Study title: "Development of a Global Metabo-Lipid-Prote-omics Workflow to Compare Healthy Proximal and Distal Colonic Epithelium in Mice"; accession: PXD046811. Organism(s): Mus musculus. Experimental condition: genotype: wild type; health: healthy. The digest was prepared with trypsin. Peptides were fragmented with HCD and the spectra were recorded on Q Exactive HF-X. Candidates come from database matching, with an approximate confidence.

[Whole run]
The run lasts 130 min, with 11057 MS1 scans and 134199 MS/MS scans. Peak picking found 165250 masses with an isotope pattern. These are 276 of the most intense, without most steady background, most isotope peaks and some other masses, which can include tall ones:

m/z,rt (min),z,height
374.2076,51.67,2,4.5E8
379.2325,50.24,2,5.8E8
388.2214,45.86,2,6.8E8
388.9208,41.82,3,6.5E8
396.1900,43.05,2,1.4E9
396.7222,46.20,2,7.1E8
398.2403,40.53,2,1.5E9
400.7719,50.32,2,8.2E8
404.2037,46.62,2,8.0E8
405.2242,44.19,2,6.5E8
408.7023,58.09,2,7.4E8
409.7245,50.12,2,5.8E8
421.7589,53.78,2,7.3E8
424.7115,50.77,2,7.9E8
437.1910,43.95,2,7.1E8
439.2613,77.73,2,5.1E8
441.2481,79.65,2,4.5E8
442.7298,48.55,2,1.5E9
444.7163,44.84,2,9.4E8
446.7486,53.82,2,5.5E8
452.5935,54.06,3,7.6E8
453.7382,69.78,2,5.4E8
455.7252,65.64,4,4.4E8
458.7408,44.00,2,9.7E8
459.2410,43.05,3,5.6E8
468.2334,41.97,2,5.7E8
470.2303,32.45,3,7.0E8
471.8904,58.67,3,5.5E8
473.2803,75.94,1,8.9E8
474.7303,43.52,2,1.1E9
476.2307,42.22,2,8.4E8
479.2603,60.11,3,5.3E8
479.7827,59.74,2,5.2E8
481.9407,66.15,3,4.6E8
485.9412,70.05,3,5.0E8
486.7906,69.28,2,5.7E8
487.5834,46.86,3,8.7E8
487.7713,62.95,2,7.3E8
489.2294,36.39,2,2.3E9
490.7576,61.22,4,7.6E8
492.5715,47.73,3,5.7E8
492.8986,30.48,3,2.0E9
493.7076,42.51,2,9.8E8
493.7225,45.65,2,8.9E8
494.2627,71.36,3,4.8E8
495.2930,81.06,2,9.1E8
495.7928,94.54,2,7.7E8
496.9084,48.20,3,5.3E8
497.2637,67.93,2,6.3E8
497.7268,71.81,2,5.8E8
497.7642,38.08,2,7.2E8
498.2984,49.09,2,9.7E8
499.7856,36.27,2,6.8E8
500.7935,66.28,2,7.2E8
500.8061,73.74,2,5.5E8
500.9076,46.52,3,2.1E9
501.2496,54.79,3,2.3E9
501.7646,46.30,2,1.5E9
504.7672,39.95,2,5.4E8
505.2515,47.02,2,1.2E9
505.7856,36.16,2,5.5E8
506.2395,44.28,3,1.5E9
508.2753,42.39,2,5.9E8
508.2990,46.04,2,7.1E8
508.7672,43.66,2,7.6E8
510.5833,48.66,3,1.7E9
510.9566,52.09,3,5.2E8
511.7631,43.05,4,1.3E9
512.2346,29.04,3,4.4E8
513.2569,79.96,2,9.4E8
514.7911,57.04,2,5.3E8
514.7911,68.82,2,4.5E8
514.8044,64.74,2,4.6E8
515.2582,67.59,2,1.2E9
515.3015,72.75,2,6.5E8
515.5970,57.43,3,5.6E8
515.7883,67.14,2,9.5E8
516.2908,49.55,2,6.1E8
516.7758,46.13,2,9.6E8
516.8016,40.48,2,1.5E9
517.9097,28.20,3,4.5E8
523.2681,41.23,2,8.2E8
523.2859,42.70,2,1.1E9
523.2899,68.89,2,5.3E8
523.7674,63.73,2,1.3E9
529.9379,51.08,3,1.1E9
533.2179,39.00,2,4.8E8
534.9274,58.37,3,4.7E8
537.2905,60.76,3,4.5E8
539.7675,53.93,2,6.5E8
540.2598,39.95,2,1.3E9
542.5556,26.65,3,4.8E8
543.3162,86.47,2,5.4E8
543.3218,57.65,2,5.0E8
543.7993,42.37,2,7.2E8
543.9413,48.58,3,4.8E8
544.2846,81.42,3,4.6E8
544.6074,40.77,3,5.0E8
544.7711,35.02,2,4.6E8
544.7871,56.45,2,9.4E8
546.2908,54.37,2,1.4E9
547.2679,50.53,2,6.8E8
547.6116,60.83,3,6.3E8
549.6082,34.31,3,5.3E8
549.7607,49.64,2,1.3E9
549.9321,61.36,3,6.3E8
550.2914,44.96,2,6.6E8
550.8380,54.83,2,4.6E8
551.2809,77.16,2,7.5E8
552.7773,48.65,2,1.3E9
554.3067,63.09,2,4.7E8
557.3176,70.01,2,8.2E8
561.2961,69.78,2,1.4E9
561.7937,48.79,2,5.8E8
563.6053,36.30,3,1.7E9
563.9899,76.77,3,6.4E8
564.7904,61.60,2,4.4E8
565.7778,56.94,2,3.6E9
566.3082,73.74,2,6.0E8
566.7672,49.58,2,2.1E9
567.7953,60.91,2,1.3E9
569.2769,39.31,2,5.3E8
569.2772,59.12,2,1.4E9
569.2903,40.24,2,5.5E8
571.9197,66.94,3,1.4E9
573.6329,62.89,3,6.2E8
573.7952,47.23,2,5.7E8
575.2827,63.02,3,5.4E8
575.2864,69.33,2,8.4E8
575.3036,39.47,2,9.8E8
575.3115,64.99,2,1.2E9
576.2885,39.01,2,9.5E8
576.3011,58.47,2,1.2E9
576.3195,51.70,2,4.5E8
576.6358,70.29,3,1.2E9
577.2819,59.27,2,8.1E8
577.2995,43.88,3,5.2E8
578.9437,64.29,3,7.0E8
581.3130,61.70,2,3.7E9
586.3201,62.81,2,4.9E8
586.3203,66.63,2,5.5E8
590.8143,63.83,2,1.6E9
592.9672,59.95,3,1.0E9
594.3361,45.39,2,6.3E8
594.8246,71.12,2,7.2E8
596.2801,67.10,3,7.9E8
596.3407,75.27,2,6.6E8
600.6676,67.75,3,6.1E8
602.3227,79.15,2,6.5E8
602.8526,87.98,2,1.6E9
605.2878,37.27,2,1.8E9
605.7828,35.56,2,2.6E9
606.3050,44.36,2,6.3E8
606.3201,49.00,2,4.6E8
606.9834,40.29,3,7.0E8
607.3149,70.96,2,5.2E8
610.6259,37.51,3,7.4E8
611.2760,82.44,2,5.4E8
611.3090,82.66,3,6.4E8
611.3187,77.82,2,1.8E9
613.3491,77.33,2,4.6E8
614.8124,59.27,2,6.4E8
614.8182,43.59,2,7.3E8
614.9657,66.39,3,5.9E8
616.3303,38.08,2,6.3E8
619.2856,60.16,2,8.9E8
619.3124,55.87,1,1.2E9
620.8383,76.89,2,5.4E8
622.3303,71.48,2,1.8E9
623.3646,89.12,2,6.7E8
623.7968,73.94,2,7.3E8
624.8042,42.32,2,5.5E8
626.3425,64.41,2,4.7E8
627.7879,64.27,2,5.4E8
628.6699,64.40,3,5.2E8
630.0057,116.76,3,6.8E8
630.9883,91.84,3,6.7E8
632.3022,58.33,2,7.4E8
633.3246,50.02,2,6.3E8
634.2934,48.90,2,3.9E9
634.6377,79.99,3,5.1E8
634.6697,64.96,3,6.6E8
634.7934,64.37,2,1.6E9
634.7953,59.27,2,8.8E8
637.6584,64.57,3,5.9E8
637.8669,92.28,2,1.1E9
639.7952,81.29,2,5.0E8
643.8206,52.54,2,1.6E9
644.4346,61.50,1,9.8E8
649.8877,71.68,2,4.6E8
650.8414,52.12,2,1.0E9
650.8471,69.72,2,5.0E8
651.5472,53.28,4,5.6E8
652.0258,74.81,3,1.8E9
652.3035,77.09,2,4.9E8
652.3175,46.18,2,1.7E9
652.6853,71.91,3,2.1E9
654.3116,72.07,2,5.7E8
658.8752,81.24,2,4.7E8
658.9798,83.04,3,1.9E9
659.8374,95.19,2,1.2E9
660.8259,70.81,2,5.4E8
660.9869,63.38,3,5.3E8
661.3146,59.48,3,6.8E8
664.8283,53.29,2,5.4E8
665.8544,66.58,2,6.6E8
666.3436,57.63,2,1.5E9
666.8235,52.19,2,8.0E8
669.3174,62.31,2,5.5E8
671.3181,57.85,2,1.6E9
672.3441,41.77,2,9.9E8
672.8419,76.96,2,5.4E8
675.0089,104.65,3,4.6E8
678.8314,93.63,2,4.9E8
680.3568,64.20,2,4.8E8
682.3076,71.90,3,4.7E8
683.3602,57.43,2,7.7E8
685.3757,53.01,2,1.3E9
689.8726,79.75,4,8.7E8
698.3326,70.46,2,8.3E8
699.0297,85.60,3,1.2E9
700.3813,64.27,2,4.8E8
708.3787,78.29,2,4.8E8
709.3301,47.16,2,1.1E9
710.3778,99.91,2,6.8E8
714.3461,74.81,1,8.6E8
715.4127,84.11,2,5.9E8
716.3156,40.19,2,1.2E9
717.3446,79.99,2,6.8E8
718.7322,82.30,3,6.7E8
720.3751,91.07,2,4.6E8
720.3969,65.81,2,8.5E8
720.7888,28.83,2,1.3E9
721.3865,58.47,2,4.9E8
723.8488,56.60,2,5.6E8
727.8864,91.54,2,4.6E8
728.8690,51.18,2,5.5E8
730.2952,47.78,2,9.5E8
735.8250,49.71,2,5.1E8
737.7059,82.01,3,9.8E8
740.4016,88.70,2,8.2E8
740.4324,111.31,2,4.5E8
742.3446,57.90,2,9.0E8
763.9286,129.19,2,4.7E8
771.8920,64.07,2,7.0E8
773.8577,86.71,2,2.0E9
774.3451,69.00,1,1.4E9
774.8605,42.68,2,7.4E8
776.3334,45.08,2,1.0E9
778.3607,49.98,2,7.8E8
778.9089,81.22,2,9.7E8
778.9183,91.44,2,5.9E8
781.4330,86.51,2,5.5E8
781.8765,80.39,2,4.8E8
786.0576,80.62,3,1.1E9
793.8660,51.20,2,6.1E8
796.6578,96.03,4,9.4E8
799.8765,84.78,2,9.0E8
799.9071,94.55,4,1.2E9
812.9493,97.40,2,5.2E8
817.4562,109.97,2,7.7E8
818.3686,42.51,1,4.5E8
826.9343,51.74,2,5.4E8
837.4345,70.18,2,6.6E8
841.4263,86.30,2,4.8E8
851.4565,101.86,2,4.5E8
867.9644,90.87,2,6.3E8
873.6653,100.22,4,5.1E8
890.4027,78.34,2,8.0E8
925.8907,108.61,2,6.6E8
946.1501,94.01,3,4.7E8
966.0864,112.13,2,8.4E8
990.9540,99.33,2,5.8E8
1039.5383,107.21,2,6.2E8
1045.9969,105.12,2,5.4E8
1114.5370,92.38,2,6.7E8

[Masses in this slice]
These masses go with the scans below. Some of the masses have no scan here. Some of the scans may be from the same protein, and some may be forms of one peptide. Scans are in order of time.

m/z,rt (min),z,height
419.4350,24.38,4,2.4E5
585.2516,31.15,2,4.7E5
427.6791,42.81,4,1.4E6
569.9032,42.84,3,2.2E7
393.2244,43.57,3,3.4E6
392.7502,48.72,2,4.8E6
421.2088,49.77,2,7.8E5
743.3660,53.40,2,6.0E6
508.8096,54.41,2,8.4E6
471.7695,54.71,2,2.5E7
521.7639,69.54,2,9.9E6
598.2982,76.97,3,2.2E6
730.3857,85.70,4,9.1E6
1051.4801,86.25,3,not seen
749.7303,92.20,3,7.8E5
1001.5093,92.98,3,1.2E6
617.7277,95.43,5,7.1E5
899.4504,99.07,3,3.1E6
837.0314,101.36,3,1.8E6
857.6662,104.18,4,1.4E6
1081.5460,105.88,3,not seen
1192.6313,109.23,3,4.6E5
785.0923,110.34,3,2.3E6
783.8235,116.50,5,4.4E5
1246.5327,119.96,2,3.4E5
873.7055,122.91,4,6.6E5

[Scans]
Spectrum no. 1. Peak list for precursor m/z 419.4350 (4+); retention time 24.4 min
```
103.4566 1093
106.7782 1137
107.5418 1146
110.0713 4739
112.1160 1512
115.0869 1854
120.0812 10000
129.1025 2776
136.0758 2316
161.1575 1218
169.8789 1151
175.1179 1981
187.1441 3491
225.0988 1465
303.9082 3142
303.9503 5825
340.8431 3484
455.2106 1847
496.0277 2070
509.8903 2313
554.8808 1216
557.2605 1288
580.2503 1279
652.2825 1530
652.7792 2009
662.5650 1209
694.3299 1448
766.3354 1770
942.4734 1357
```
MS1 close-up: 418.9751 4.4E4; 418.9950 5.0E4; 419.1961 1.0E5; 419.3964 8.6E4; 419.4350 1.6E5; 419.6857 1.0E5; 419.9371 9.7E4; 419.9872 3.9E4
Fragment matches:
- y1 +R, 175.1179
- y4 +MNH, 557.2605
- y5 +H, 694.3299
- y7(2+) +SQ, 455.2106
- y9(2+) +SY, 580.2503
- y11(2+) +SG, 652.2825
- y13(3+) +SH, 509.8903
- internal-SH, 225.0988
- H immonium, 110.0713
- F immonium, 120.0812
- Y immonium, 136.0758
- y11(2+)+i, 652.7792
Rank 1: FSHSGSYSQHMNHR (prob. 99%)
Source protein: Zinc finger E-box-binding homeobox 1 (Zeb1, Q64318) (or a close relative)

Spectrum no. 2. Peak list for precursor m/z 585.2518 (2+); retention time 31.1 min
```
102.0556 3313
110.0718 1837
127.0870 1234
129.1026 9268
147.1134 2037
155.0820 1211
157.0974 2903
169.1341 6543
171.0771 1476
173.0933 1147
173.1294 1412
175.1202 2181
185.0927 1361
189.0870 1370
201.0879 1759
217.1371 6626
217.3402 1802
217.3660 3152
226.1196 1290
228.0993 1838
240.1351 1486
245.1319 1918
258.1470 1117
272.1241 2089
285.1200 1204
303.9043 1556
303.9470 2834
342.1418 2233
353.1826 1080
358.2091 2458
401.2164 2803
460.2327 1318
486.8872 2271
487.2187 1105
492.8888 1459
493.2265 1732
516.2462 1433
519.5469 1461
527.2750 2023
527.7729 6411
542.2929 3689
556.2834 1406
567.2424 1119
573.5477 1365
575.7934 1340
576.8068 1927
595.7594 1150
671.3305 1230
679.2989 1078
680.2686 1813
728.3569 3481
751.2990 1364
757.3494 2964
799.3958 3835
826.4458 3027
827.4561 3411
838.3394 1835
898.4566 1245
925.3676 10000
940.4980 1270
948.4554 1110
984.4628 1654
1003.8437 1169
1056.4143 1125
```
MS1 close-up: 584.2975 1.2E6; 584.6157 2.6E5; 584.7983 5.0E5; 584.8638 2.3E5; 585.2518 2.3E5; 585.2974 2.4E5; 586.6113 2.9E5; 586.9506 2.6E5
Fragment matches:
- y1 +R, 175.1202
- y5, 680.2686
- y6 +A, 751.2990
- y7 +S, 838.3394
- y8 +S, 925.3676
- y9 +M, 1056.4143
- b2 +LM, 245.1319
- a2, 217.1371
- E immonium, 102.0556
Rank 1: LMSSAEESC[Carbamidomethyl]R (prob. 99%)
Source protein: Integrator complex subunit 1 (Ints1, Q6P4S8)

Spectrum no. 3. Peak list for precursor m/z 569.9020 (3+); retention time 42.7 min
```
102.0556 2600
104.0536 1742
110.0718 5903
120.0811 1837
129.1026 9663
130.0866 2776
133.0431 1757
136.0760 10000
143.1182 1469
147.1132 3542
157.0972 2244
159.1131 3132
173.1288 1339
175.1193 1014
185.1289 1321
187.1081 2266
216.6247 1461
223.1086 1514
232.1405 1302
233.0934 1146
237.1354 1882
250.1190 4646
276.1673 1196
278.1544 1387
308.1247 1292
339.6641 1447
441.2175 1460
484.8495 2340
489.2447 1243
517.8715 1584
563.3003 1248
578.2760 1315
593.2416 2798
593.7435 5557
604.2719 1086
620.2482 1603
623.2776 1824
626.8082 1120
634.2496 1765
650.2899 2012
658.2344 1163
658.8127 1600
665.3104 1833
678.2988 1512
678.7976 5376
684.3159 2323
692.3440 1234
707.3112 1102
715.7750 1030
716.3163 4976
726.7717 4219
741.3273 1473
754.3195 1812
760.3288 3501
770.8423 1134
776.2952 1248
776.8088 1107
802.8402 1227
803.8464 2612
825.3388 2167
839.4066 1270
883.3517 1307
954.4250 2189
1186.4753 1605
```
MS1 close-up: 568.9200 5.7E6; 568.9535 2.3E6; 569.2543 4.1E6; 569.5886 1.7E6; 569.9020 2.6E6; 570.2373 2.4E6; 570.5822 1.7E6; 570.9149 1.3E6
Fragment matches:
- y1 +K, 147.1132
- y2 +M, 278.1544
- y3 +Y, 441.2175
- y4 +H, 578.2760
- y5 +S, 665.3104
- y6 +C[Carbamidomethyl], 825.3388
- y10(2+), 658.2344
- y11(2+) +H, 726.7717
- y11(3+), 484.8495
- y12(2+) +V, 776.2952
- y12(3+), 517.8715
- b2 +GV, 157.0972
- b6, 623.2776
- b7 +M, 754.3195
- b8 +E, 883.3517
- b11(2+) +C[Carbamidomethyl]SH, 634.2496
- b12(2+) +Y, 715.7750
- y1-17, 130.0866
- a2, 129.1026
- internal-VH, 237.1354
- E immonium, 102.0556
- M immonium, 104.0536
- H immonium, 110.0718
- C(cam) immonium, 133.0431
- Y immonium, 136.0760
Rank 1: GVVHDDMEC[Carbamidomethyl]SHYMK (prob. 99%)
Source protein: Methionine aminopeptidase 2 (Metap2, O08663)

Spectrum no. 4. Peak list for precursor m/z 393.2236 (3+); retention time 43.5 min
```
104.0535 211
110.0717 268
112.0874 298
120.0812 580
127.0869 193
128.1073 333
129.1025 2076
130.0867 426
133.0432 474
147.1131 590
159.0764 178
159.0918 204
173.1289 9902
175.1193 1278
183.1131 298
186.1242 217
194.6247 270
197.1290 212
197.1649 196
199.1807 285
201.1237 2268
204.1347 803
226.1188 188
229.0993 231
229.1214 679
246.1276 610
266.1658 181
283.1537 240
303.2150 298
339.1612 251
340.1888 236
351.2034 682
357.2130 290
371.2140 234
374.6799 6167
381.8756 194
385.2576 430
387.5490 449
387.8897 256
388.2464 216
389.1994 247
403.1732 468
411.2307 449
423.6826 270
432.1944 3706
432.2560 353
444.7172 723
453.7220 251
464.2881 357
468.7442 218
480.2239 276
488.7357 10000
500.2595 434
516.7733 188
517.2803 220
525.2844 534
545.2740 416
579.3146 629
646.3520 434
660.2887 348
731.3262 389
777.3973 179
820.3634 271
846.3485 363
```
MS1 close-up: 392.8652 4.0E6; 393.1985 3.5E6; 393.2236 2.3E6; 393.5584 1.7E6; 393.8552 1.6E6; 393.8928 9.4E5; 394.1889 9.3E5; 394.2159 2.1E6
Fragment matches:
- y1 +K, 147.1131
- y2 +G, 204.1347
- y3 +F, 351.2034
- y4 +L, 464.2881
- y5 +D, 579.3146
- y7(2+) +NK, 411.2307
- y8(2+) +D, 468.7442
- y9(2+) +L, 525.2844
- b3 +KLD, 357.2130
- y1-18, 129.1025
- y1-17, 130.0867
- y2-18, 186.1242
- y9-17(2+), 516.7733
- b3-17, 340.1888
- precursor-17(3+), 387.5490
- F immonium, 120.0812
Rank 1: KLDNKDLFGK (prob. 90%)
Source protein: Copine-3 (Cpne3, Q8BT60)

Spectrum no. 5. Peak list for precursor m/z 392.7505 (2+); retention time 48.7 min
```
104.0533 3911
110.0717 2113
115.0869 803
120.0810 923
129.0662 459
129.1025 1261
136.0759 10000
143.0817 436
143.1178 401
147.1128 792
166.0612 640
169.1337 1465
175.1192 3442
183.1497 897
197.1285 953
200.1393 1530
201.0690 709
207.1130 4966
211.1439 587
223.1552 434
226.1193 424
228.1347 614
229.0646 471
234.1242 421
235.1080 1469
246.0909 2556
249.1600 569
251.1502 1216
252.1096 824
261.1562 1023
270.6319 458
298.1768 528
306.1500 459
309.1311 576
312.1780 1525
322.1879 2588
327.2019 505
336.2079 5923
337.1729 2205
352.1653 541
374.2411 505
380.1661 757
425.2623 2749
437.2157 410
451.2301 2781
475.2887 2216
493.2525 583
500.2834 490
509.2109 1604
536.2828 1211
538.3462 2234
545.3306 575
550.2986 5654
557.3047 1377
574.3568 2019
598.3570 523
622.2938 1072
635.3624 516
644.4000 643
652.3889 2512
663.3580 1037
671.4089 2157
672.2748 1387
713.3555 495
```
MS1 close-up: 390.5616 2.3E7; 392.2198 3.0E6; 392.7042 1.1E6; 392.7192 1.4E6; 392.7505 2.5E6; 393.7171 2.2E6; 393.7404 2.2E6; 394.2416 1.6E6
Fragment matches:
- y1 +K, 147.1128
- y2 +N, 261.1562
- y3 +I, 374.2411
- y4 +T, 475.2887
- y5 +V, 574.3568
- y6 +P, 671.4089
- y6(2+), 336.2079
- b2 +LP, 211.1439
- y1-18, 129.1025
- y6-18(2+), 327.2019
- a2, 183.1497
Rank 1: LPVTINK (prob. 99%)
Source protein: AP-2 complex subunit alpha-1 (Ap2a1, P17426)

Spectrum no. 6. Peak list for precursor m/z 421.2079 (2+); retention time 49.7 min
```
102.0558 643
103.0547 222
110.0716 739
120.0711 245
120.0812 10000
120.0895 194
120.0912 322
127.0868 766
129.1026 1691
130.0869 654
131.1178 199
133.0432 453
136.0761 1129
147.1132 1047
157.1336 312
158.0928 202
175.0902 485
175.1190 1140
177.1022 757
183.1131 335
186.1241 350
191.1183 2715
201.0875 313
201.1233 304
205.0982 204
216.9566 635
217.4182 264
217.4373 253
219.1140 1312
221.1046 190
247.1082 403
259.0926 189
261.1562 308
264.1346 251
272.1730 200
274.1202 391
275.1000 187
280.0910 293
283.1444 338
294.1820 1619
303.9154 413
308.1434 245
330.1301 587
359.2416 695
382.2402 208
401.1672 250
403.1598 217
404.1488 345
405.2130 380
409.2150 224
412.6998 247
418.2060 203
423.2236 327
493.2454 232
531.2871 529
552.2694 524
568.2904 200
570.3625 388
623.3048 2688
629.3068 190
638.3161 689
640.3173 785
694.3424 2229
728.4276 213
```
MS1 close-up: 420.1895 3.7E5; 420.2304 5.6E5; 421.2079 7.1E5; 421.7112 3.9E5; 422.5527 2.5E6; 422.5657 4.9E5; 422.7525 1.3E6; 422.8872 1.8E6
Fragment matches:
- y1 +K, 147.1132
- y2 +F, 294.1820
- y3 +E, 423.2236
- y4 +E, 552.2694
- y5 +A, 623.3048
- y6 +A, 694.3424
- b2 +FA, 219.1140
- y1-18, 129.1026
- y1-17, 130.0869
- y3-18, 405.2130
- a2, 191.1183
- precursor-17(2+), 412.6998
- internal-AE, 201.0875
- internal-EE, 259.0926
- internal-AEE, 330.1301
- internal-AAEE, 401.1672
- E immonium, 102.0558
- F immonium, 120.0812
Rank 1: FAAEEFK (prob. 99%)
Source protein: Ubiquitin-fold modifier 1 (Ufm1, P61961)

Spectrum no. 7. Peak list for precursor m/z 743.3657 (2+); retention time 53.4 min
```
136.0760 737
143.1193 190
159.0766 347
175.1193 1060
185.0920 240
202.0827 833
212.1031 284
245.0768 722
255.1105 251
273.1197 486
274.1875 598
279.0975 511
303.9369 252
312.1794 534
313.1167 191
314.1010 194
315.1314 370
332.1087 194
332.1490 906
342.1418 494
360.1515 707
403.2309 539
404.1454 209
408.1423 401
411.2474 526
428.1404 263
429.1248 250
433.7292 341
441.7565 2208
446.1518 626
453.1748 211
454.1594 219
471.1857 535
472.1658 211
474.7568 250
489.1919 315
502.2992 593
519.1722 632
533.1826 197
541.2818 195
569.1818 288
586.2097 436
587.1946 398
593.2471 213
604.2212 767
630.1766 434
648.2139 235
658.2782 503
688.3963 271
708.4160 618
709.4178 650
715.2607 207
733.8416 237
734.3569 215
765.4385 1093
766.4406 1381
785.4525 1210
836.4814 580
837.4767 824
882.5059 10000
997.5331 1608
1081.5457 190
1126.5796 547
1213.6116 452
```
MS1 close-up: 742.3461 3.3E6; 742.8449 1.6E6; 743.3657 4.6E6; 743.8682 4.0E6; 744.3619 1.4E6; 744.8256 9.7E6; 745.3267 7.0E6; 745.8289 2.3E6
Fragment matches:
- y1 +R, 175.1193
- y2 +V, 274.1875
- y3 +E, 403.2309
- y4 +V, 502.2992
- y6 +SV, 688.3963
- y7 +P, 785.4525
- y8 +P, 882.5059
- y8(2+), 441.7565
- y9 +D, 997.5331
- y10 +E, 1126.5796
- y11 +S, 1213.6116
- b2 +AS, 159.0766
- b3 +N, 273.1197
- b4 +S, 360.1515
- b5 +E, 489.1919
- b6 +D, 604.2212
- b3-18, 255.1105
- b4-18, 342.1418
- b5-18, 471.1857
- b5-17, 472.1658
- b6-18, 586.2097
- b6-17, 587.1946
- precursor-18(2+), 734.3569
- internal-PS, 185.0920
- internal-SN, 202.0827
- internal-ED, 245.0768
- internal-SED-18, 314.1010
- internal-SED, 332.1087
- internal-NSED, 446.1518
Rank 1: ASNSEDPPSVVEVR (prob. 99%)
Source protein: Dipeptidyl peptidase 2 (Dpp7, Q9ET22)

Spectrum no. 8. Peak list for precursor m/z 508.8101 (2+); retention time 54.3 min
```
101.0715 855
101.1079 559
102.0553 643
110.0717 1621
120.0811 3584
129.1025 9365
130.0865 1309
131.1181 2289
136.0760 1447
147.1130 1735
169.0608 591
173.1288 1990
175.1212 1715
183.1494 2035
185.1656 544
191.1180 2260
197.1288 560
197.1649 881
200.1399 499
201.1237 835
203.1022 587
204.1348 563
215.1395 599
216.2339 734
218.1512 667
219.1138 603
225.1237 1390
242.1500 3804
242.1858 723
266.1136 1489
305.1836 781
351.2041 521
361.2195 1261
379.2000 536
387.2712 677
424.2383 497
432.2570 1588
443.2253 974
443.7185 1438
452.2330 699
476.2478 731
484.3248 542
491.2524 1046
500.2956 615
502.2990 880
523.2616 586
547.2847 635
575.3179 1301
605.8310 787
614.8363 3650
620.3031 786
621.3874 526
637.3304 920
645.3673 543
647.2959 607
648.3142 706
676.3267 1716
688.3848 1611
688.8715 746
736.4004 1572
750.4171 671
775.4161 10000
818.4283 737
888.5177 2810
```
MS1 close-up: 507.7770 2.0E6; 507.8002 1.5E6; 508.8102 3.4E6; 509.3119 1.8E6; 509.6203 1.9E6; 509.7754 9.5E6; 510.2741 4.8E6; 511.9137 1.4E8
Fragment matches:
- y1 +R, 175.1212
- y3 +VS, 361.2195
- y4 +D, 476.2478
- y5 +V, 575.3179
- y8 +LSL, 888.5177
- b2 +KL, 242.1858
- a1, 101.1079
- precursor-17(2+), 500.2956
Rank 1: KLSLVDVSR (prob. 99%)
Source protein: SPRY domain-containing protein 4 (Spryd4, Q91WK1)

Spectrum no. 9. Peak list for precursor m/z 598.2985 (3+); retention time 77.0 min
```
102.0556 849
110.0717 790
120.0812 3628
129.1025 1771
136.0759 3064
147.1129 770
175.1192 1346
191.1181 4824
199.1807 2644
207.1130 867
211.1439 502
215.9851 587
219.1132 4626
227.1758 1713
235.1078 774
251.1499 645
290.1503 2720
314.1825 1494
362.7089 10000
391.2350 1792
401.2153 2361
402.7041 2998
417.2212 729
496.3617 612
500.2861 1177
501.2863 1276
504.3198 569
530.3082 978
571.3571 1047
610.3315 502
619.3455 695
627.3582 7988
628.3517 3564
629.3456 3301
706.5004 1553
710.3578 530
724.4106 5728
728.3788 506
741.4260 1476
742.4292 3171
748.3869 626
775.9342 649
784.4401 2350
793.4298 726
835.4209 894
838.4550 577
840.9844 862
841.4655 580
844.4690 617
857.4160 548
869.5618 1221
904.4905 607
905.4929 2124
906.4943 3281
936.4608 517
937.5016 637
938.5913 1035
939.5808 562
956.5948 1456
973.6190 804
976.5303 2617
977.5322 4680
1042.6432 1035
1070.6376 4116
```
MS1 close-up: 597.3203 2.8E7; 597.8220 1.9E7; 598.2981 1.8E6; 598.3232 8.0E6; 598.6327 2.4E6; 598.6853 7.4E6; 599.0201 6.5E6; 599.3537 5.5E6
Fragment matches:
- y1 +K, 147.1129
- y3 +PF, 391.2350
- y4 +L, 504.3198
- y5 +D, 619.3455
- y6 +E, 748.3869
- y7 +S, 835.4209
- y8 +T, 936.4608
- b7, 728.3788
- b8 +E, 857.4160
- y1-18, 129.1025
- b7-18, 710.3578
- E immonium, 102.0556
- H immonium, 110.0717
- F immonium, 120.0812
Rank 1: ALHSFTAETSEDLPFK (prob. 90%)
Source protein: SH3 domain-containing protein 19 (Sh3d19, Q91X43)
Likely co-fragmented peptide: ILIRPLYSNPPLNGAR/3 at m/z 598.69, with y1 175.1192, b2 227.1758, y4 417.2212, b4 496.3617, y5 530.3082, y6 627.3582, b6 706.5004, y7 724.4106, y8 838.4550, b7 869.5618, b8 956.5948, b9 1070.6376

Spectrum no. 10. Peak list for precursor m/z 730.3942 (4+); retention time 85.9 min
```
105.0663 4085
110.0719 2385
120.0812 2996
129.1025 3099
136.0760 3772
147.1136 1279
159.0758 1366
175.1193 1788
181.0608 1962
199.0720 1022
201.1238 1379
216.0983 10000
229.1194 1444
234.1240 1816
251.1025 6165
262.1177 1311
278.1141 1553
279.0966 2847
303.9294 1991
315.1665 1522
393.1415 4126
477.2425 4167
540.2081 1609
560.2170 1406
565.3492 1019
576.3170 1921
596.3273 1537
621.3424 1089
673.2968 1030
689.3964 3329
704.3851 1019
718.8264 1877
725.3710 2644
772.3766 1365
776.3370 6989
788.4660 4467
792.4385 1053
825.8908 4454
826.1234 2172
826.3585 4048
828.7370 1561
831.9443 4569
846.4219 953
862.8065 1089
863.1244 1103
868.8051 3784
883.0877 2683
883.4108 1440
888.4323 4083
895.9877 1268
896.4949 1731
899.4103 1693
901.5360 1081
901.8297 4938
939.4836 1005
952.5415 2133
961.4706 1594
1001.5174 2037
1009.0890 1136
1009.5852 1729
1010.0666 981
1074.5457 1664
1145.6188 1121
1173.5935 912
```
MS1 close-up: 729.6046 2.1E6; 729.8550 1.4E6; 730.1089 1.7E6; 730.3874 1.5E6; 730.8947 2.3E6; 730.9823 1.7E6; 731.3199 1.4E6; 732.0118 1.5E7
Fragment matches:
- y1 +K, 147.1136
- y7, 846.4219
- y8 +D, 961.4706
- y9 +I, 1074.5457
- y10 +V, 1173.5935
- y15(2+), 831.9443
- y16(2+) +K, 895.9877
- y17(2+) +L, 952.5415
- y18(2+) +I, 1009.0890
- y23(3+), 868.8051
- y24(3+) +V, 901.8297
- b2 +SQ, 216.0983
- b3 +V, 315.1665
- y1-18, 129.1025
- b2-17, 199.0720
- H immonium, 110.0719
- y16(2+)+i, 896.4949
- y18(2+)+i, 1009.5852
Rank 1: SQVETEDLILKPGVVHVIDIDRGEEK (prob. 90%)
Source protein: Aquaporin-4 (Aqp4, P55088)
Likely co-fragmented peptide: SDIDEIVLVGGSTR/2 at m/z 730.88, with y1 175.1193, y5 477.2425, y7 689.3964, b7 772.3766, y8 788.4660, y11 1145.6188

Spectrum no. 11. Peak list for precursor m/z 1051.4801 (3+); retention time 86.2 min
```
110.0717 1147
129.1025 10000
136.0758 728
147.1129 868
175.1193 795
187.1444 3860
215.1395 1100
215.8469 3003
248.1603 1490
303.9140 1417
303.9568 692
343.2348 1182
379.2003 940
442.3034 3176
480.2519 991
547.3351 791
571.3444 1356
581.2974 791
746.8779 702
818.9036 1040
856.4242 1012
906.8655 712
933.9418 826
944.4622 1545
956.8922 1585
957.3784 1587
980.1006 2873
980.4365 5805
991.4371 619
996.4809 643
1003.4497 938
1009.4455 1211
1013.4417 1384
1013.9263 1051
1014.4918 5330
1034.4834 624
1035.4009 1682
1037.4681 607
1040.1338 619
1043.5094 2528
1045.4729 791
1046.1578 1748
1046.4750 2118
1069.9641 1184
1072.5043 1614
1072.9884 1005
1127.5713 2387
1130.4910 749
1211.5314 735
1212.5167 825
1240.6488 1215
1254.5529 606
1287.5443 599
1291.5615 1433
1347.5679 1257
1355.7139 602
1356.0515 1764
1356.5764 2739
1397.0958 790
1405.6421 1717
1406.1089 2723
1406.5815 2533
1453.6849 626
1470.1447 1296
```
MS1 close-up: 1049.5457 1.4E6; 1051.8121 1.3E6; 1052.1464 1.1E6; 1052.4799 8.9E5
Fragment matches:
- y1 +K, 147.1129
- y2 +T, 248.1603
- y3 +M, 379.2003
- y4 +T, 480.2519
- y5 +T, 581.2974
- y7 +FQ, 856.4242
- y9 +GT, 1014.4918
- y10 +I, 1127.5713
- y11 +L, 1240.6488
- y13(2+) +HD, 746.8779
- y15(2+) +GS, 818.9036
- y21(2+), 1211.5314
- y22(2+) +C[Carbamidomethyl], 1291.5615
- y23(2+) +E, 1356.0515
- y25(3+) +KV, 980.1006
- b2 +TI, 215.1395
- b3 +K, 343.2348
- b4 +V, 442.3034
- b5 +E, 571.3444
- b10, 1287.5443
- b16(2+), 956.8922
- b17(2+) +L, 1013.4417
- b18(2+) +I, 1069.9641
- y1-18, 129.1025
- y9-18, 996.4809
- y23-17(2+), 1347.5679
- y24-17(2+), 1397.0958
- a2, 187.1444
- precursor-18(3+), 1045.4729
- H immonium, 110.0717
- Y immonium, 136.0758
- y25(3+)+i, 980.4365
Rank 1: TIKVEC[Carbamidomethyl]YDYDNDGSHDLIGTFQTTMTK (prob. 99%)
Source protein: Copine-3 (Cpne3, Q8BT60)

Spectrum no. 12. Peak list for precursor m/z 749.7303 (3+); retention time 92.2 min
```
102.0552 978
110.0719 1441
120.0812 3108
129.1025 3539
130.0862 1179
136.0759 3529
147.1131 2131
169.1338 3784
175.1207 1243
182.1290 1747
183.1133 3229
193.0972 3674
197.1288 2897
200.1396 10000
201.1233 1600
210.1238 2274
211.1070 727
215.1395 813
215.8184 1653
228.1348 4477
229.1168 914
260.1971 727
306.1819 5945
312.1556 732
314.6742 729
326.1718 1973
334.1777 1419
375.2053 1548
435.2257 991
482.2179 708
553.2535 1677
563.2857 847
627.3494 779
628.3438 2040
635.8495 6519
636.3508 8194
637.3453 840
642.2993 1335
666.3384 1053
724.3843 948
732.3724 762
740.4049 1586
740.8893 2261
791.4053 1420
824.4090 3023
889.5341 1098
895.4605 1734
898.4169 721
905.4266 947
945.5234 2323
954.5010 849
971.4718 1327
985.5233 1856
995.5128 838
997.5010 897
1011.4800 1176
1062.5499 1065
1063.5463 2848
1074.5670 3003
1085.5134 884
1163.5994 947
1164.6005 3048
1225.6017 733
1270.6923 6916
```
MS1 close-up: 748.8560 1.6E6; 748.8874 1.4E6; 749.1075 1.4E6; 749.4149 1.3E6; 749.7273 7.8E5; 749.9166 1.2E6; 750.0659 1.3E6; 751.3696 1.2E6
Fragment matches:
- y1 +R, 175.1207
- y3 +FC[Carbamidomethyl], 482.2179
- y4 +A, 553.2535
- y5 +L, 666.3384
- y7 +GT, 824.4090
- y8 +F, 971.4718
- y9 +N, 1085.5134
- b13(2+), 740.8893
- b13-17(2+), 732.3724
- E immonium, 102.0552
- H immonium, 110.0719
- F immonium, 120.0812
Rank 1: TKHLLNVINENFGTLAFC[Carbamidomethyl]R (prob. 90%)
Source protein: Methionine aminopeptidase 2 (Metap2, O08663)

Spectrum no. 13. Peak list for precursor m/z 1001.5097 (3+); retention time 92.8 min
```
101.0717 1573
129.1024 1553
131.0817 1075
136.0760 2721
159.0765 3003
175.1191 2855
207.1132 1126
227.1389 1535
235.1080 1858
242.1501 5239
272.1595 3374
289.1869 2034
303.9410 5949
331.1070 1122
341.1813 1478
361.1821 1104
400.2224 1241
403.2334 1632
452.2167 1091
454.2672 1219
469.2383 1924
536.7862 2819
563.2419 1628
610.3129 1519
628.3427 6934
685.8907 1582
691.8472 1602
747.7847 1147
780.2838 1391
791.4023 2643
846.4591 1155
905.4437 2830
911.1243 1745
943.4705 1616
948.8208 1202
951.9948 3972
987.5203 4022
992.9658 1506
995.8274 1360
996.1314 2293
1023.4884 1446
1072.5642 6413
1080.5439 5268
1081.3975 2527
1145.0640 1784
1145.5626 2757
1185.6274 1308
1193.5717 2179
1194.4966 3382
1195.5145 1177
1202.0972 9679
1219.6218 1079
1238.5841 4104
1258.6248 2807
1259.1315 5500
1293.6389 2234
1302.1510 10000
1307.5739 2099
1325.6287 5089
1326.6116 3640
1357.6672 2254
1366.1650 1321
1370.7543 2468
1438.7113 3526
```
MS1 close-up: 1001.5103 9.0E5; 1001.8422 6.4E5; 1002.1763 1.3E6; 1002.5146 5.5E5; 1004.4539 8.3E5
Fragment matches:
- y1 +R, 175.1191
- y3 +VE, 403.2334
- y7, 846.4591
- y9 +PE, 1072.5642
- y9(2+), 536.7862
- y10 +L, 1185.6274
- y12 +GK, 1370.7543
- y12(2+), 685.8907
- y17(2+), 951.9948
- y18(2+) +A, 987.5203
- y19(2+) +W, 1080.5439
- y20(2+) +E, 1145.0640
- y21(2+) +N, 1202.0972
- y22(2+) +I, 1258.6248
- y23(2+) +S, 1302.1510
- y24(2+) +Q, 1366.1650
- y24(3+), 911.1243
- y25(3+) +L, 948.8208
- b2 +SA, 159.0765
- b3 +L, 272.1595
- b4 +Q, 400.2224
- y5-18, 628.3427
- y17-17(2+), 943.4705
- y21-17(2+), 1193.5717
- y23-17(2+), 1293.6389
- y24-17(2+), 1357.6672
- b5-18, 469.2383
- a2, 131.0817
- precursor-17(3+), 995.8274
- internal-LQ, 242.1501
- Q immonium, 101.0717
- y20(2+)+i, 1145.5626
- y22(2+)+i, 1259.1315
Rank 1: SALQSINEWASQTTDGKLPEVTKDVER (prob. 99%)
Source protein: Serpin H1 (Serpinh1, P19324)

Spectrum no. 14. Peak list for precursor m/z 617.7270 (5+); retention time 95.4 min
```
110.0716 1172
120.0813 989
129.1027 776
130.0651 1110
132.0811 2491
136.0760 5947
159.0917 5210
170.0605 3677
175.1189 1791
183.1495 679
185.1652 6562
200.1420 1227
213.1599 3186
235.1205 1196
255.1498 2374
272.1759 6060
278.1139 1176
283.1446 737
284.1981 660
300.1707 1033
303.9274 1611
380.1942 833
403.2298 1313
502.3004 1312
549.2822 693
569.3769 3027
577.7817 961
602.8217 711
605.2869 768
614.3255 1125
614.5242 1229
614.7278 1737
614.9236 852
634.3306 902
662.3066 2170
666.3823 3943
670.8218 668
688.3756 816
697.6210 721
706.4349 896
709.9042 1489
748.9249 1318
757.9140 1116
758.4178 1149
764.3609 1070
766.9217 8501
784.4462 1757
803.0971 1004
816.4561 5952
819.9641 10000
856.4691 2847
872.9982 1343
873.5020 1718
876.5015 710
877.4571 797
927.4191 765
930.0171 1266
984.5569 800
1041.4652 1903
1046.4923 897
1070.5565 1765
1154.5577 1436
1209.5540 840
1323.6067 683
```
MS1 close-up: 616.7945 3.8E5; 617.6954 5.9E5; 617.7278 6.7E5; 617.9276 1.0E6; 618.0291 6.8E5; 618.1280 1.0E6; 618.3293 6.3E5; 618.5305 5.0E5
Fragment matches:
- y1 +R, 175.1189
- y3 +LD, 403.2298
- y4 +V, 502.3004
- y5 +W, 688.3756
- y7 +PA, 856.4691
- y8 +K, 984.5569
- y11(2+) +PHL, 666.3823
- y12(2+) +S, 709.9042
- y13(2+) +N, 766.9217
- y14(2+) +V, 816.4561
- y15(2+) +L, 872.9982
- y16(2+) +N, 930.0171
- b2 +WI, 300.1707
- b11(2+), 670.8218
- y13-18(2+), 757.9140
- b11-17, 1323.6067
- b11-17(2+), 662.3066
- a2, 272.1759
- precursor-17(5+), 614.3255
- internal-LV-28, 185.1652
- internal-LV, 213.1599
- internal-HP, 235.1205
- internal-YN, 278.1139
- internal-LEH, 380.1942
- H immonium, 110.0716
- Y immonium, 136.0760
- W immonium, 159.0917
- precursor-17(5+)+i, 614.5242
- precursor-17(5+)+2i, 614.7278
- precursor-17(5+)+3i, 614.9236
- y13-18(2+)+i, 758.4178
- y15(2+)+i, 873.5020
Rank 1: WILEHPESAYNLVNSPHLKPAWVLDR (prob. 99%)
Source protein: Glycogen debranching enzyme (Agl, F8VPN4)

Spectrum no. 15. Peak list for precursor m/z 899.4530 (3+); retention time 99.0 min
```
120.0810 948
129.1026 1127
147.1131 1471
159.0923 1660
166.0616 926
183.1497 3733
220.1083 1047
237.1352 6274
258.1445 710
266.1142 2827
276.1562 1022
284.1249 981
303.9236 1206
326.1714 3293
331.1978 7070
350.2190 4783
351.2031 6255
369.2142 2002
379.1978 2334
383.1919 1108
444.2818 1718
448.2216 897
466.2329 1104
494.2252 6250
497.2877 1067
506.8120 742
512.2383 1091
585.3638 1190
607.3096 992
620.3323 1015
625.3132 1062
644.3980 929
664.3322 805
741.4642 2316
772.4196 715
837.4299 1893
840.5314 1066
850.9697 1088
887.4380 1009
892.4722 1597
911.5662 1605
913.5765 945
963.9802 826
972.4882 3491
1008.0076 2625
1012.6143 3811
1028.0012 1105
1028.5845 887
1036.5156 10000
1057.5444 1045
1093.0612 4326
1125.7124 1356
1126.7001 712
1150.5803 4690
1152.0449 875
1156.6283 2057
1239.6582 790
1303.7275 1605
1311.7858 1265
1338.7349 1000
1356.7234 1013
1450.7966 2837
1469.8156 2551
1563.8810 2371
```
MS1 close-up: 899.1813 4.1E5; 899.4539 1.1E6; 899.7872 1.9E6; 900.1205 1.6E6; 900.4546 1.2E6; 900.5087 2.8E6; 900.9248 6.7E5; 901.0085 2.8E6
Fragment matches:
- y1 +K, 147.1131
- y2 +E, 276.1562
- y5 +PVI, 585.3638
- y6 +R, 741.4642
- y7 +V, 840.5314
- y8 +A, 911.5662
- y9 +T, 1012.6143
- y9(2+), 506.8120
- y10 +I, 1125.7124
- y11 +W, 1311.7858
- y15(2+), 892.4722
- y16(2+) +C[Carbamidomethyl], 972.4882
- y17(2+) +A, 1008.0076
- y18(2+) +G, 1036.5156
- y19(2+) +L, 1093.0612
- y20(2+) +D, 1150.5803
- y22(3+) +PI, 837.4299
- b3 +EGP, 284.1249
- b5 +ID, 512.2383
- y1-18, 129.1026
- y2-18, 258.1445
- y16-17(2+), 963.9802
- y18-17(2+), 1028.0012
- b3-18, 266.1142
- b4-18, 379.1978
- b5-18, 494.2252
- b6-18, 607.3096
- b7-18, 664.3322
- internal-PID, 326.1714
- internal-GPID, 383.1919
- W immonium, 159.0923
Rank 1: EGPIDLGAC[Carbamidomethyl]NQDDWITAVRPVIEK (prob. 99%)
Source protein: Ubiquitin carboxyl-terminal hydrolase isozyme L5 (Uchl5, Q9WUP7)

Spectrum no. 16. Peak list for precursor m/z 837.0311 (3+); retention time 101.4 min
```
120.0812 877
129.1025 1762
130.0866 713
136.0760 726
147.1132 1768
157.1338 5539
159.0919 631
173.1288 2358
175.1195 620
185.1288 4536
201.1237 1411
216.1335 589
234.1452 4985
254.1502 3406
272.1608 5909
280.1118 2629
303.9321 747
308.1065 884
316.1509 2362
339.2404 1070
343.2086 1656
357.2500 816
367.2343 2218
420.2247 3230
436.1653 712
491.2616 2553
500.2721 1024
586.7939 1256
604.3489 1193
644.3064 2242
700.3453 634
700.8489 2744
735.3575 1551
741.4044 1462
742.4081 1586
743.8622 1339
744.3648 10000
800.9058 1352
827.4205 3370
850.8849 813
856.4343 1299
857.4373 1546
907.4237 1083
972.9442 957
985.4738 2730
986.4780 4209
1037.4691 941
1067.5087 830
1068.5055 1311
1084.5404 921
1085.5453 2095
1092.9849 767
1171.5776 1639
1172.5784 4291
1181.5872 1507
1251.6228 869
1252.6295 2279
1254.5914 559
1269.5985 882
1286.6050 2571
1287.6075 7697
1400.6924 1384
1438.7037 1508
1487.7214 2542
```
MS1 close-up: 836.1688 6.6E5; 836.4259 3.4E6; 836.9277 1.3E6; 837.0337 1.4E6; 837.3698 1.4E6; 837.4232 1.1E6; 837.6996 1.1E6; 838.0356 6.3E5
Fragment matches:
- y1 +R, 175.1195
- y3 +PA, 343.2086
- y13(2+), 850.8849
- y14(2+) +L, 907.4237
- y15(2+) +M, 972.9442
- y16(2+) +E, 1037.4691
- b2 +C[Carbamidomethyl]F, 308.1065
- b3 +Q, 436.1653
- y17-17(2+), 1092.9849
- a2, 280.1118
- F immonium, 120.0812
- W immonium, 159.0919
Rank 1: C[Carbamidomethyl]FQEMLEEEEEHEWFIPAR (prob. 90%)
Source protein: Polyadenylate-binding protein-interacting protein 2 (Paip2, Q9D6V8)

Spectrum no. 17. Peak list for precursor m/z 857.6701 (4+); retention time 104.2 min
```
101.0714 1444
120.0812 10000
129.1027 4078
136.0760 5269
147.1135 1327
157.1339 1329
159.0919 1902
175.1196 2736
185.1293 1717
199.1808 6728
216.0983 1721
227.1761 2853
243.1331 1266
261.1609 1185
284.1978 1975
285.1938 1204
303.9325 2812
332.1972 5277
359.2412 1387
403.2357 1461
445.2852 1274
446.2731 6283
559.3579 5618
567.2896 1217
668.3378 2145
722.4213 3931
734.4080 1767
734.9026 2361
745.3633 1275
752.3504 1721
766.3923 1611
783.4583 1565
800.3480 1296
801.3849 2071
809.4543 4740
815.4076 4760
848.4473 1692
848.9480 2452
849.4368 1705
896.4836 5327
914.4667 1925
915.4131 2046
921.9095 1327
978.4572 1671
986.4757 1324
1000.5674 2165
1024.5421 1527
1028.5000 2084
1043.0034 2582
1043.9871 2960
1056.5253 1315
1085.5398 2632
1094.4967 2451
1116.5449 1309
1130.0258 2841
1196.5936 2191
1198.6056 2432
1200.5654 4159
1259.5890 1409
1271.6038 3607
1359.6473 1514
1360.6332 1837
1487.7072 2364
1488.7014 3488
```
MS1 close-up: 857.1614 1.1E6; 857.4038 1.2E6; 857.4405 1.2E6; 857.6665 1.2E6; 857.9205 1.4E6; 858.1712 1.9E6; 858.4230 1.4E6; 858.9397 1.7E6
Fragment matches:
- y1 +R, 175.1196
- y3 +AI, 359.2412
- y4 +S, 446.2731
- y5 +I, 559.3579
- y6 +Y, 722.4213
- y7 +S, 809.4543
- y8 +S, 896.4836
- y9 +Q, 1024.5421
- y11 +GD, 1196.5936
- b7, 783.4583
- b12(2+), 734.4080
- b14(2+) +PM, 848.4473
- b17(2+) +C[Carbamidomethyl]DN, 1043.0034
- b18(2+) +F, 1116.5449
- Q immonium, 101.0714
- F immonium, 120.0812
- Y immonium, 136.0760
- W immonium, 159.0919
- b14(2+)+i, 848.9480
Rank 1: GLKLEELWLDRNPMC[Carbamidomethyl]DNFGDQSSYISAIR (prob. 90%)
Source protein: Nuclear RNA export factor 1 (Nxf1, Q99JX7)

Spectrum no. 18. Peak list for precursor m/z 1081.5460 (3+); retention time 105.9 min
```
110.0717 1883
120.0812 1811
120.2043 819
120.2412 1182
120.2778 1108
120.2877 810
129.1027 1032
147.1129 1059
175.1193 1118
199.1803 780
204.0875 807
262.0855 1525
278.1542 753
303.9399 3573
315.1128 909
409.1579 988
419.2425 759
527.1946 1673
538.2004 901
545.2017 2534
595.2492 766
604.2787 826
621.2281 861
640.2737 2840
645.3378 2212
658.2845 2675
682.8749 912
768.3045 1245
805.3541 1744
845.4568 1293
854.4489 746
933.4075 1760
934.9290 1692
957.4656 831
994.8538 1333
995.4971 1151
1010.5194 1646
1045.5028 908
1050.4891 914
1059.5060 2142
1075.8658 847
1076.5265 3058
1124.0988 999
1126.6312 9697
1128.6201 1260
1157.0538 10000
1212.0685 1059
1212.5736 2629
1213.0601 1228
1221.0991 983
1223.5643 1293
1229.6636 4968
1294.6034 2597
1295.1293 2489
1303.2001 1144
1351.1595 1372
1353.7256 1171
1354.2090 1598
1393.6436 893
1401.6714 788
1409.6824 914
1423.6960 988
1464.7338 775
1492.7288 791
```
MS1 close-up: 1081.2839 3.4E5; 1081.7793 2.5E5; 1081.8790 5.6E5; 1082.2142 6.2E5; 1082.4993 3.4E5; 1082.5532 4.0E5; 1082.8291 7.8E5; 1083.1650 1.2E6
Fragment matches: nothing assigned
Rank 1: unknown

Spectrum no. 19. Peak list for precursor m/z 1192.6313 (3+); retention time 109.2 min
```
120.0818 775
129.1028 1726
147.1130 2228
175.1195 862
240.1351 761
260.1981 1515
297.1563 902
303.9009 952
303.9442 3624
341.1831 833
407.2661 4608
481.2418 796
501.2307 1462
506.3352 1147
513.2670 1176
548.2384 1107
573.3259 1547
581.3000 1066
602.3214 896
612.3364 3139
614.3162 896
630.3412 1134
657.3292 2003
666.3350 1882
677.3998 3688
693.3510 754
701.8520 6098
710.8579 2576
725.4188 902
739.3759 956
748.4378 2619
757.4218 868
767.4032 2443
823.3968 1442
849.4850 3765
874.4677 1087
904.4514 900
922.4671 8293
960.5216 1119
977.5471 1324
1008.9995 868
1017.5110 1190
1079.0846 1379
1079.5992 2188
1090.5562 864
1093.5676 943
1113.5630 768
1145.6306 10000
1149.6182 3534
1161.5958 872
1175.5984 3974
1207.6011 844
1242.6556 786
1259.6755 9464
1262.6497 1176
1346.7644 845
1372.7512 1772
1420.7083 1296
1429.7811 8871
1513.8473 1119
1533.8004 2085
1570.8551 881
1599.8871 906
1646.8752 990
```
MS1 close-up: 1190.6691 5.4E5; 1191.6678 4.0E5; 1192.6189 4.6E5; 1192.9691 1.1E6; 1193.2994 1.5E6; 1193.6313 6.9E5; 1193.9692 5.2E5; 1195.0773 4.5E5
Fragment matches:
- y1 +K, 147.1130
- y2 +L, 260.1981
- y3 +F, 407.2661
- y4 +V, 506.3352
- y6 +GN, 677.3998
- y7 +A, 748.4378
- y8 +T, 849.4850
- y9 +Q, 977.5471
- y11 +PA, 1145.6306
- y11(2+), 573.3259
- y12 +N, 1259.6755
- y12(2+), 630.3412
- y13 +I, 1372.7512
- y14 +G, 1429.7811
- y16 +GI, 1599.8871
- b5, 548.2384
- b7 +FK, 823.3968
- b8 +V, 922.4671
- b10 +PA, 1090.5562
- b11 +A, 1161.5958
- b11(2+), 581.3000
- b12 +T, 1262.6497
- b14 +SA, 1420.7083
- b14(2+), 710.8579
- b15 +I, 1533.8004
- b15(2+), 767.4032
- b16 +I, 1646.8752
- b17(2+) +T, 874.4677
- b20(2+) +NDG, 1017.5110
- y1-18, 129.1028
- y9-17, 960.5216
- y12-17, 1242.6556
- y31-17(2+), 1570.8551
- b8-18, 904.4514
- b13-18(2+), 666.3350
- b14-18(2+), 701.8520
- b20-17(2+), 1008.9995
- b22-18(2+), 1093.5676
- internal-PAA, 240.1351
- internal-PAQ, 297.1563
- internal-PAAT, 341.1831
- F immonium, 120.0818
Rank 1: FAAEEFKVPAATSAIITNDGIGINPAQTAGNVFLK (prob. 99%)
Source protein: Ubiquitin-fold modifier 1 (Ufm1, P61961)

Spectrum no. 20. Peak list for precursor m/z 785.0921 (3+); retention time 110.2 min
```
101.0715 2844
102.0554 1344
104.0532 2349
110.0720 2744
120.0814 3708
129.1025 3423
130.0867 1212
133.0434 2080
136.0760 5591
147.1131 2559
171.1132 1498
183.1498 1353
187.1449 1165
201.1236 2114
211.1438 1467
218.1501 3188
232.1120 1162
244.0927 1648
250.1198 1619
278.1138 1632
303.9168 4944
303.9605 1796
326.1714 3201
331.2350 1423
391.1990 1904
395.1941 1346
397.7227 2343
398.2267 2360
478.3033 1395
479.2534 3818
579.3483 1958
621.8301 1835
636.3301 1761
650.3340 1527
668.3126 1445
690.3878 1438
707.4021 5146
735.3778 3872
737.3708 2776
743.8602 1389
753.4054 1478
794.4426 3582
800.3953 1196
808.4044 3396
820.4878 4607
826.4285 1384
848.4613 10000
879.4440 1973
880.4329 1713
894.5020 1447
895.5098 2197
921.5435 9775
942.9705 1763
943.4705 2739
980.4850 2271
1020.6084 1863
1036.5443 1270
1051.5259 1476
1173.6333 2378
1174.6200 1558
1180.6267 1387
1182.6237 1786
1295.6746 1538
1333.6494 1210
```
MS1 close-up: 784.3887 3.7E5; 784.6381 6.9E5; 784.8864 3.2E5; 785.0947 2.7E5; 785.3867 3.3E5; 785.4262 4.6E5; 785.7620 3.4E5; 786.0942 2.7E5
Fragment matches:
- y1 +K, 147.1131
- y2 +A, 218.1501
- y3 +L, 331.2350
- y4 +F, 478.3033
- y5 +T, 579.3483
- y6 +Q, 707.4021
- y7 +L, 820.4878
- y8 +T, 921.5435
- y9 +V, 1020.6084
- y10 +C[Carbamidomethyl], 1180.6267
- y11 +D, 1295.6746
- y13(2+) +PL, 753.4054
- b2 +IG, 171.1132
- b7, 735.3778
- b8 +L, 848.4613
- b11 +PLD, 1173.6333
- b12 +C[Carbamidomethyl], 1333.6494
- y1-18, 129.1025
- y1-17, 130.0867
- y2-17, 201.1236
- y6-17, 690.3878
- b16-17(2+), 879.4440
- internal-LP-28, 183.1498
- internal-LP, 211.1438
- internal-PLD, 326.1714
- Q immonium, 101.0715
- H immonium, 110.0720
- F immonium, 120.0814
- C(cam) immonium, 133.0434
Rank 1: IGVDNHVLPLDC[Carbamidomethyl]VTLQTFLAK (prob. 99%)
Source protein: Glycogen debranching enzyme (Agl, F8VPN4)

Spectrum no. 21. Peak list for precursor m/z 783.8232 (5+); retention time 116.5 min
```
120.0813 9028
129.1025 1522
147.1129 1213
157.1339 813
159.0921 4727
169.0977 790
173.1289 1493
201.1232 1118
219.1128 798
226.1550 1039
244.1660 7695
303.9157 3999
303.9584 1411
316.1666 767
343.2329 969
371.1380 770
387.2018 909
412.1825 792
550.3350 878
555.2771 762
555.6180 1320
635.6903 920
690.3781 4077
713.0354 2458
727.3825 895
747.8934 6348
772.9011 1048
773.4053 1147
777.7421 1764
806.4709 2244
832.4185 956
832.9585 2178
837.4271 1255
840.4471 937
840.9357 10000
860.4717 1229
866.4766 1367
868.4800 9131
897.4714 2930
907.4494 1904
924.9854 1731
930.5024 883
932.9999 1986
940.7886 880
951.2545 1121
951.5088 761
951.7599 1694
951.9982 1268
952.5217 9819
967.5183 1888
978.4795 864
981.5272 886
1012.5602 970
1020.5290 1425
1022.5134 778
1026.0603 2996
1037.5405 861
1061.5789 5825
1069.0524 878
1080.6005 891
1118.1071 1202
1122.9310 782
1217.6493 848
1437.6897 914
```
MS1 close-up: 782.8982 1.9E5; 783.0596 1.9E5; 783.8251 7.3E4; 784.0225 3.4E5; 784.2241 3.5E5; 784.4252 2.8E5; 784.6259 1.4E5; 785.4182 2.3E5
Fragment matches:
- y1 +K, 147.1129
- y2 +P, 244.1660
- y3 +V, 343.2329
- y8, 866.4766
- y9 +T, 967.5183
- y10 +L, 1080.6005
- y13(2+) +GEL, 690.3781
- y14(2+) +D, 747.8934
- y15(2+) +W, 840.9357
- y16(2+) +L, 897.4714
- y17(2+) +A, 932.9999
- y20(3+) +PAF, 727.3825
- b2 +IS, 201.1232
- b5 +VIH, 550.3350
- b15(2+), 832.9585
- b16(2+) +A, 868.4800
- b18(2+) +PA, 952.5217
- b19(2+) +F, 1026.0603
- b20(2+) +A, 1061.5789
- b21(2+) +L, 1118.1071
- y1-18, 129.1025
- y2-18, 226.1550
- y15-17(2+), 832.4185
- a2, 173.1289
- internal-AP, 169.0977
- internal-AF, 219.1128
- internal-PAF, 316.1666
- internal-APAF, 387.2018
- F immonium, 120.0813
- W immonium, 159.0921
Rank 1: ISVIHTLQTDFRGPVAPAFALWDGELLTHSGLEVPK (prob. 90%)
Source protein: SPRY domain-containing protein 4 (Spryd4, Q91WK1)

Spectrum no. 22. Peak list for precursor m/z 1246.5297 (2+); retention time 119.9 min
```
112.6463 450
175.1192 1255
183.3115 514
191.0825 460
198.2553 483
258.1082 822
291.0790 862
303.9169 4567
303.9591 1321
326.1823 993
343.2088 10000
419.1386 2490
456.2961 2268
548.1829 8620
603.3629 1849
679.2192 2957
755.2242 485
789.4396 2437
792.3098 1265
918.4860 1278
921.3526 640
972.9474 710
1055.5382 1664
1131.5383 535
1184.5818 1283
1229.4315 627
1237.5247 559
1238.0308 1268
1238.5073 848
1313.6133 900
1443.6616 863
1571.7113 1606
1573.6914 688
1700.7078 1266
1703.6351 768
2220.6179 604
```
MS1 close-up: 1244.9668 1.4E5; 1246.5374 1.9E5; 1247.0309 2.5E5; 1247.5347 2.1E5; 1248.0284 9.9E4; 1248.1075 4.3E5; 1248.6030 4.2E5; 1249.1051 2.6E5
Relative to scan 16, this peptide measures about 17.03 Da lighter. The peaks in common include scan 16's y1, y3 and y15(2+). Moved by the same mass: that scan's b2 to 291.0790, b3 to 419.1386.
Fragment matches:
- y1 +R, 175.1192
- y3 +PA, 343.2088
- y4 +I, 456.2961
- y5 +F, 603.3629
- y6 +W, 789.4396
- y7 +E, 918.4860
- y8 +H, 1055.5382
- y9 +E, 1184.5818
- y10 +E, 1313.6133
- y12 +EE, 1571.7113
- y15(2+) +MLE, 972.9474
- b2 +C[Pyro-carbamidomethyl]F, 291.0790
- b3 +Q, 419.1386
- b4 +E, 548.1829
- b5 +M, 679.2192
- b6 +L, 792.3098
- b7 +E, 921.3526
- b13, 1703.6351
- y3-17, 326.1823
- precursor-18(2+), 1237.5247
- precursor-17(2+), 1238.0308
- internal-QE, 258.1082
Rank 1: C[Pyro-carbamidomethyl]FQEMLEEEEEHEWFIPAR (prob. 75%)
Source protein: Polyadenylate-binding protein-interacting protein 2 (Paip2, Q9D6V8), if the peptide is right

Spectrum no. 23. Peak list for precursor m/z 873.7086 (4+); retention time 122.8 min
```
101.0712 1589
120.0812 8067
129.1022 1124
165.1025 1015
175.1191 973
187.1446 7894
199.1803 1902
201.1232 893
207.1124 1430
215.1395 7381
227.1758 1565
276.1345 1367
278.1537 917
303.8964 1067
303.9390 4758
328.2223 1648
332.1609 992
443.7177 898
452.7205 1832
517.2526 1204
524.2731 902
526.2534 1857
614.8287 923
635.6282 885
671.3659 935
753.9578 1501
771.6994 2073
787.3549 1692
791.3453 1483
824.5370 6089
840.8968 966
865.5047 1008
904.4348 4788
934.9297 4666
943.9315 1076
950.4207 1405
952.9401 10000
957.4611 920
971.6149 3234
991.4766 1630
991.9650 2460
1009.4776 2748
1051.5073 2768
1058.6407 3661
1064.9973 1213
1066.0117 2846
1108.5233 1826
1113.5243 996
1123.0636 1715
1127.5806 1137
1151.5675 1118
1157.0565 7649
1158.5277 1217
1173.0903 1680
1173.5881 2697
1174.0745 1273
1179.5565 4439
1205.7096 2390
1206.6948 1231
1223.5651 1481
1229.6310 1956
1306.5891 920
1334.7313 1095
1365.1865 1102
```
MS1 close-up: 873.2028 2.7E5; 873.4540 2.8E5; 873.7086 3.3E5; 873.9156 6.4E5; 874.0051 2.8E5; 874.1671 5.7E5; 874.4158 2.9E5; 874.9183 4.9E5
Fragment matches:
- y7, 787.3549
- y8 +Y, 950.4207
- y11 +GWL, 1306.5891
- y13(3+) +KD, 517.2526
- y16(2+) +PEE, 952.9401
- y16(3+), 635.6282
- y17(2+) +I, 1009.4776
- y18(2+) +L, 1066.0117
- y20(2+) +TL, 1173.0903
- y21(2+) +L, 1229.6310
- y24(2+) +GDV, 1365.1865
- b2 +TL, 215.1395
- b3 +L, 328.2223
- y1-18, 129.1022
- y16-18(2+), 943.9315
- a2, 187.1446
- Q immonium, 101.0712
- F immonium, 120.0812
- y20(2+)+i, 1173.5881
Rank 1: TLLSFAQGDVLTLLIPEEKDGWLYGEHDTTK with an M+2 precursor (prob. 90%)
Source protein: BAR/IMD domain-containing adapter protein 2-like 1 (Baiap2l1, Q9DBJ3)

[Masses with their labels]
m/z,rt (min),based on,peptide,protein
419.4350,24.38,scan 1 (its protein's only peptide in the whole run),FSHSGSYSQHMNHR,Zeb1 (or a close relative) (rests on one peptide)
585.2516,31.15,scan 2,LMSSAEESC[Carbamidomethyl]R,Ints1
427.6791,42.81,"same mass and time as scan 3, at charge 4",GVVHDDMEC[Carbamidomethyl]SHYMK,Metap2
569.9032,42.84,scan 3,GVVHDDMEC[Carbamidomethyl]SHYMK,Metap2
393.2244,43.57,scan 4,KLDNKDLFGK,Cpne3
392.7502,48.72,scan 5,LPVTINK,Ap2a1
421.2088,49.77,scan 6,FAAEEFK,Ufm1
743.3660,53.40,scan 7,ASNSEDPPSVVEVR,Dpp7
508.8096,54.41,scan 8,KLSLVDVSR,Spryd4
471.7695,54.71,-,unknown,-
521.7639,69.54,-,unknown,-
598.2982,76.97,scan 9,ALHSFTAETSEDLPFK,Sh3d19
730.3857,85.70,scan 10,SQVETEDLILKPGVVHVIDIDRGEEK,Aqp4
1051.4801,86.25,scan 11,TIKVEC[Carbamidomethyl]YDYDNDGSHDLIGTFQTTMTK,Cpne3
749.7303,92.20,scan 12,TKHLLNVINENFGTLAFC[Carbamidomethyl]R,Metap2
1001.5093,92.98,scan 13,SALQSINEWASQTTDGKLPEVTKDVER,Serpinh1
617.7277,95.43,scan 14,WILEHPESAYNLVNSPHLKPAWVLDR,Agl
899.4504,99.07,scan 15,EGPIDLGAC[Carbamidomethyl]NQDDWITAVRPVIEK,Uchl5
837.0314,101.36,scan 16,C[Carbamidomethyl]FQEMLEEEEEHEWFIPAR,Paip2
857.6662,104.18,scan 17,GLKLEELWLDRNPMC[Carbamidomethyl]DNFGDQSSYISAIR,Nxf1
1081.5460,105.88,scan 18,unknown,-
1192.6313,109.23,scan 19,FAAEEFKVPAATSAIITNDGIGINPAQTAGNVFLK,Ufm1
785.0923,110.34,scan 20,IGVDNHVLPLDC[Carbamidomethyl]VTLQTFLAK,Agl
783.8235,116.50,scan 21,ISVIHTLQTDFRGPVAPAFALWDGELLTHSGLEVPK,Spryd4
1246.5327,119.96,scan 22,C[Pyro-carbamidomethyl]FQEMLEEEEEHEWFIPAR (uncertain),"Paip2, if the peptide is right"
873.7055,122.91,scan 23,TLLSFAQGDVLTLLIPEEKDGWLYGEHDTTK with an M+2 precursor,Baiap2l1

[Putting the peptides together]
- Scans 3 and 12: 2 peptides of Methionine aminopeptidase 2 (Metap2, O08663). These scans cover residues 372-385 and 399-417 of its 478 residues.
- Scans 4 and 11: 2 peptides of Copine-3 (Cpne3, Q8BT60). These scans cover residues 149-158 and 209-235 of its 533 residues.
- Scans 6 and 19: 2 peptides of Ubiquitin-fold modifier 1 (Ufm1, P61961). These scans cover residues 35-69 of its 85 residues.
- Scans 8 and 21: 2 peptides of SPRY domain-containing protein 4 (Spryd4, Q91WK1). These scans cover residues 161-205 of its 207 residues.
- Scans 14 and 20: 2 peptides of Glycogen debranching enzyme (Agl, F8VPN4). These scans cover residues 115-135 and 227-252 of its 1532 residues.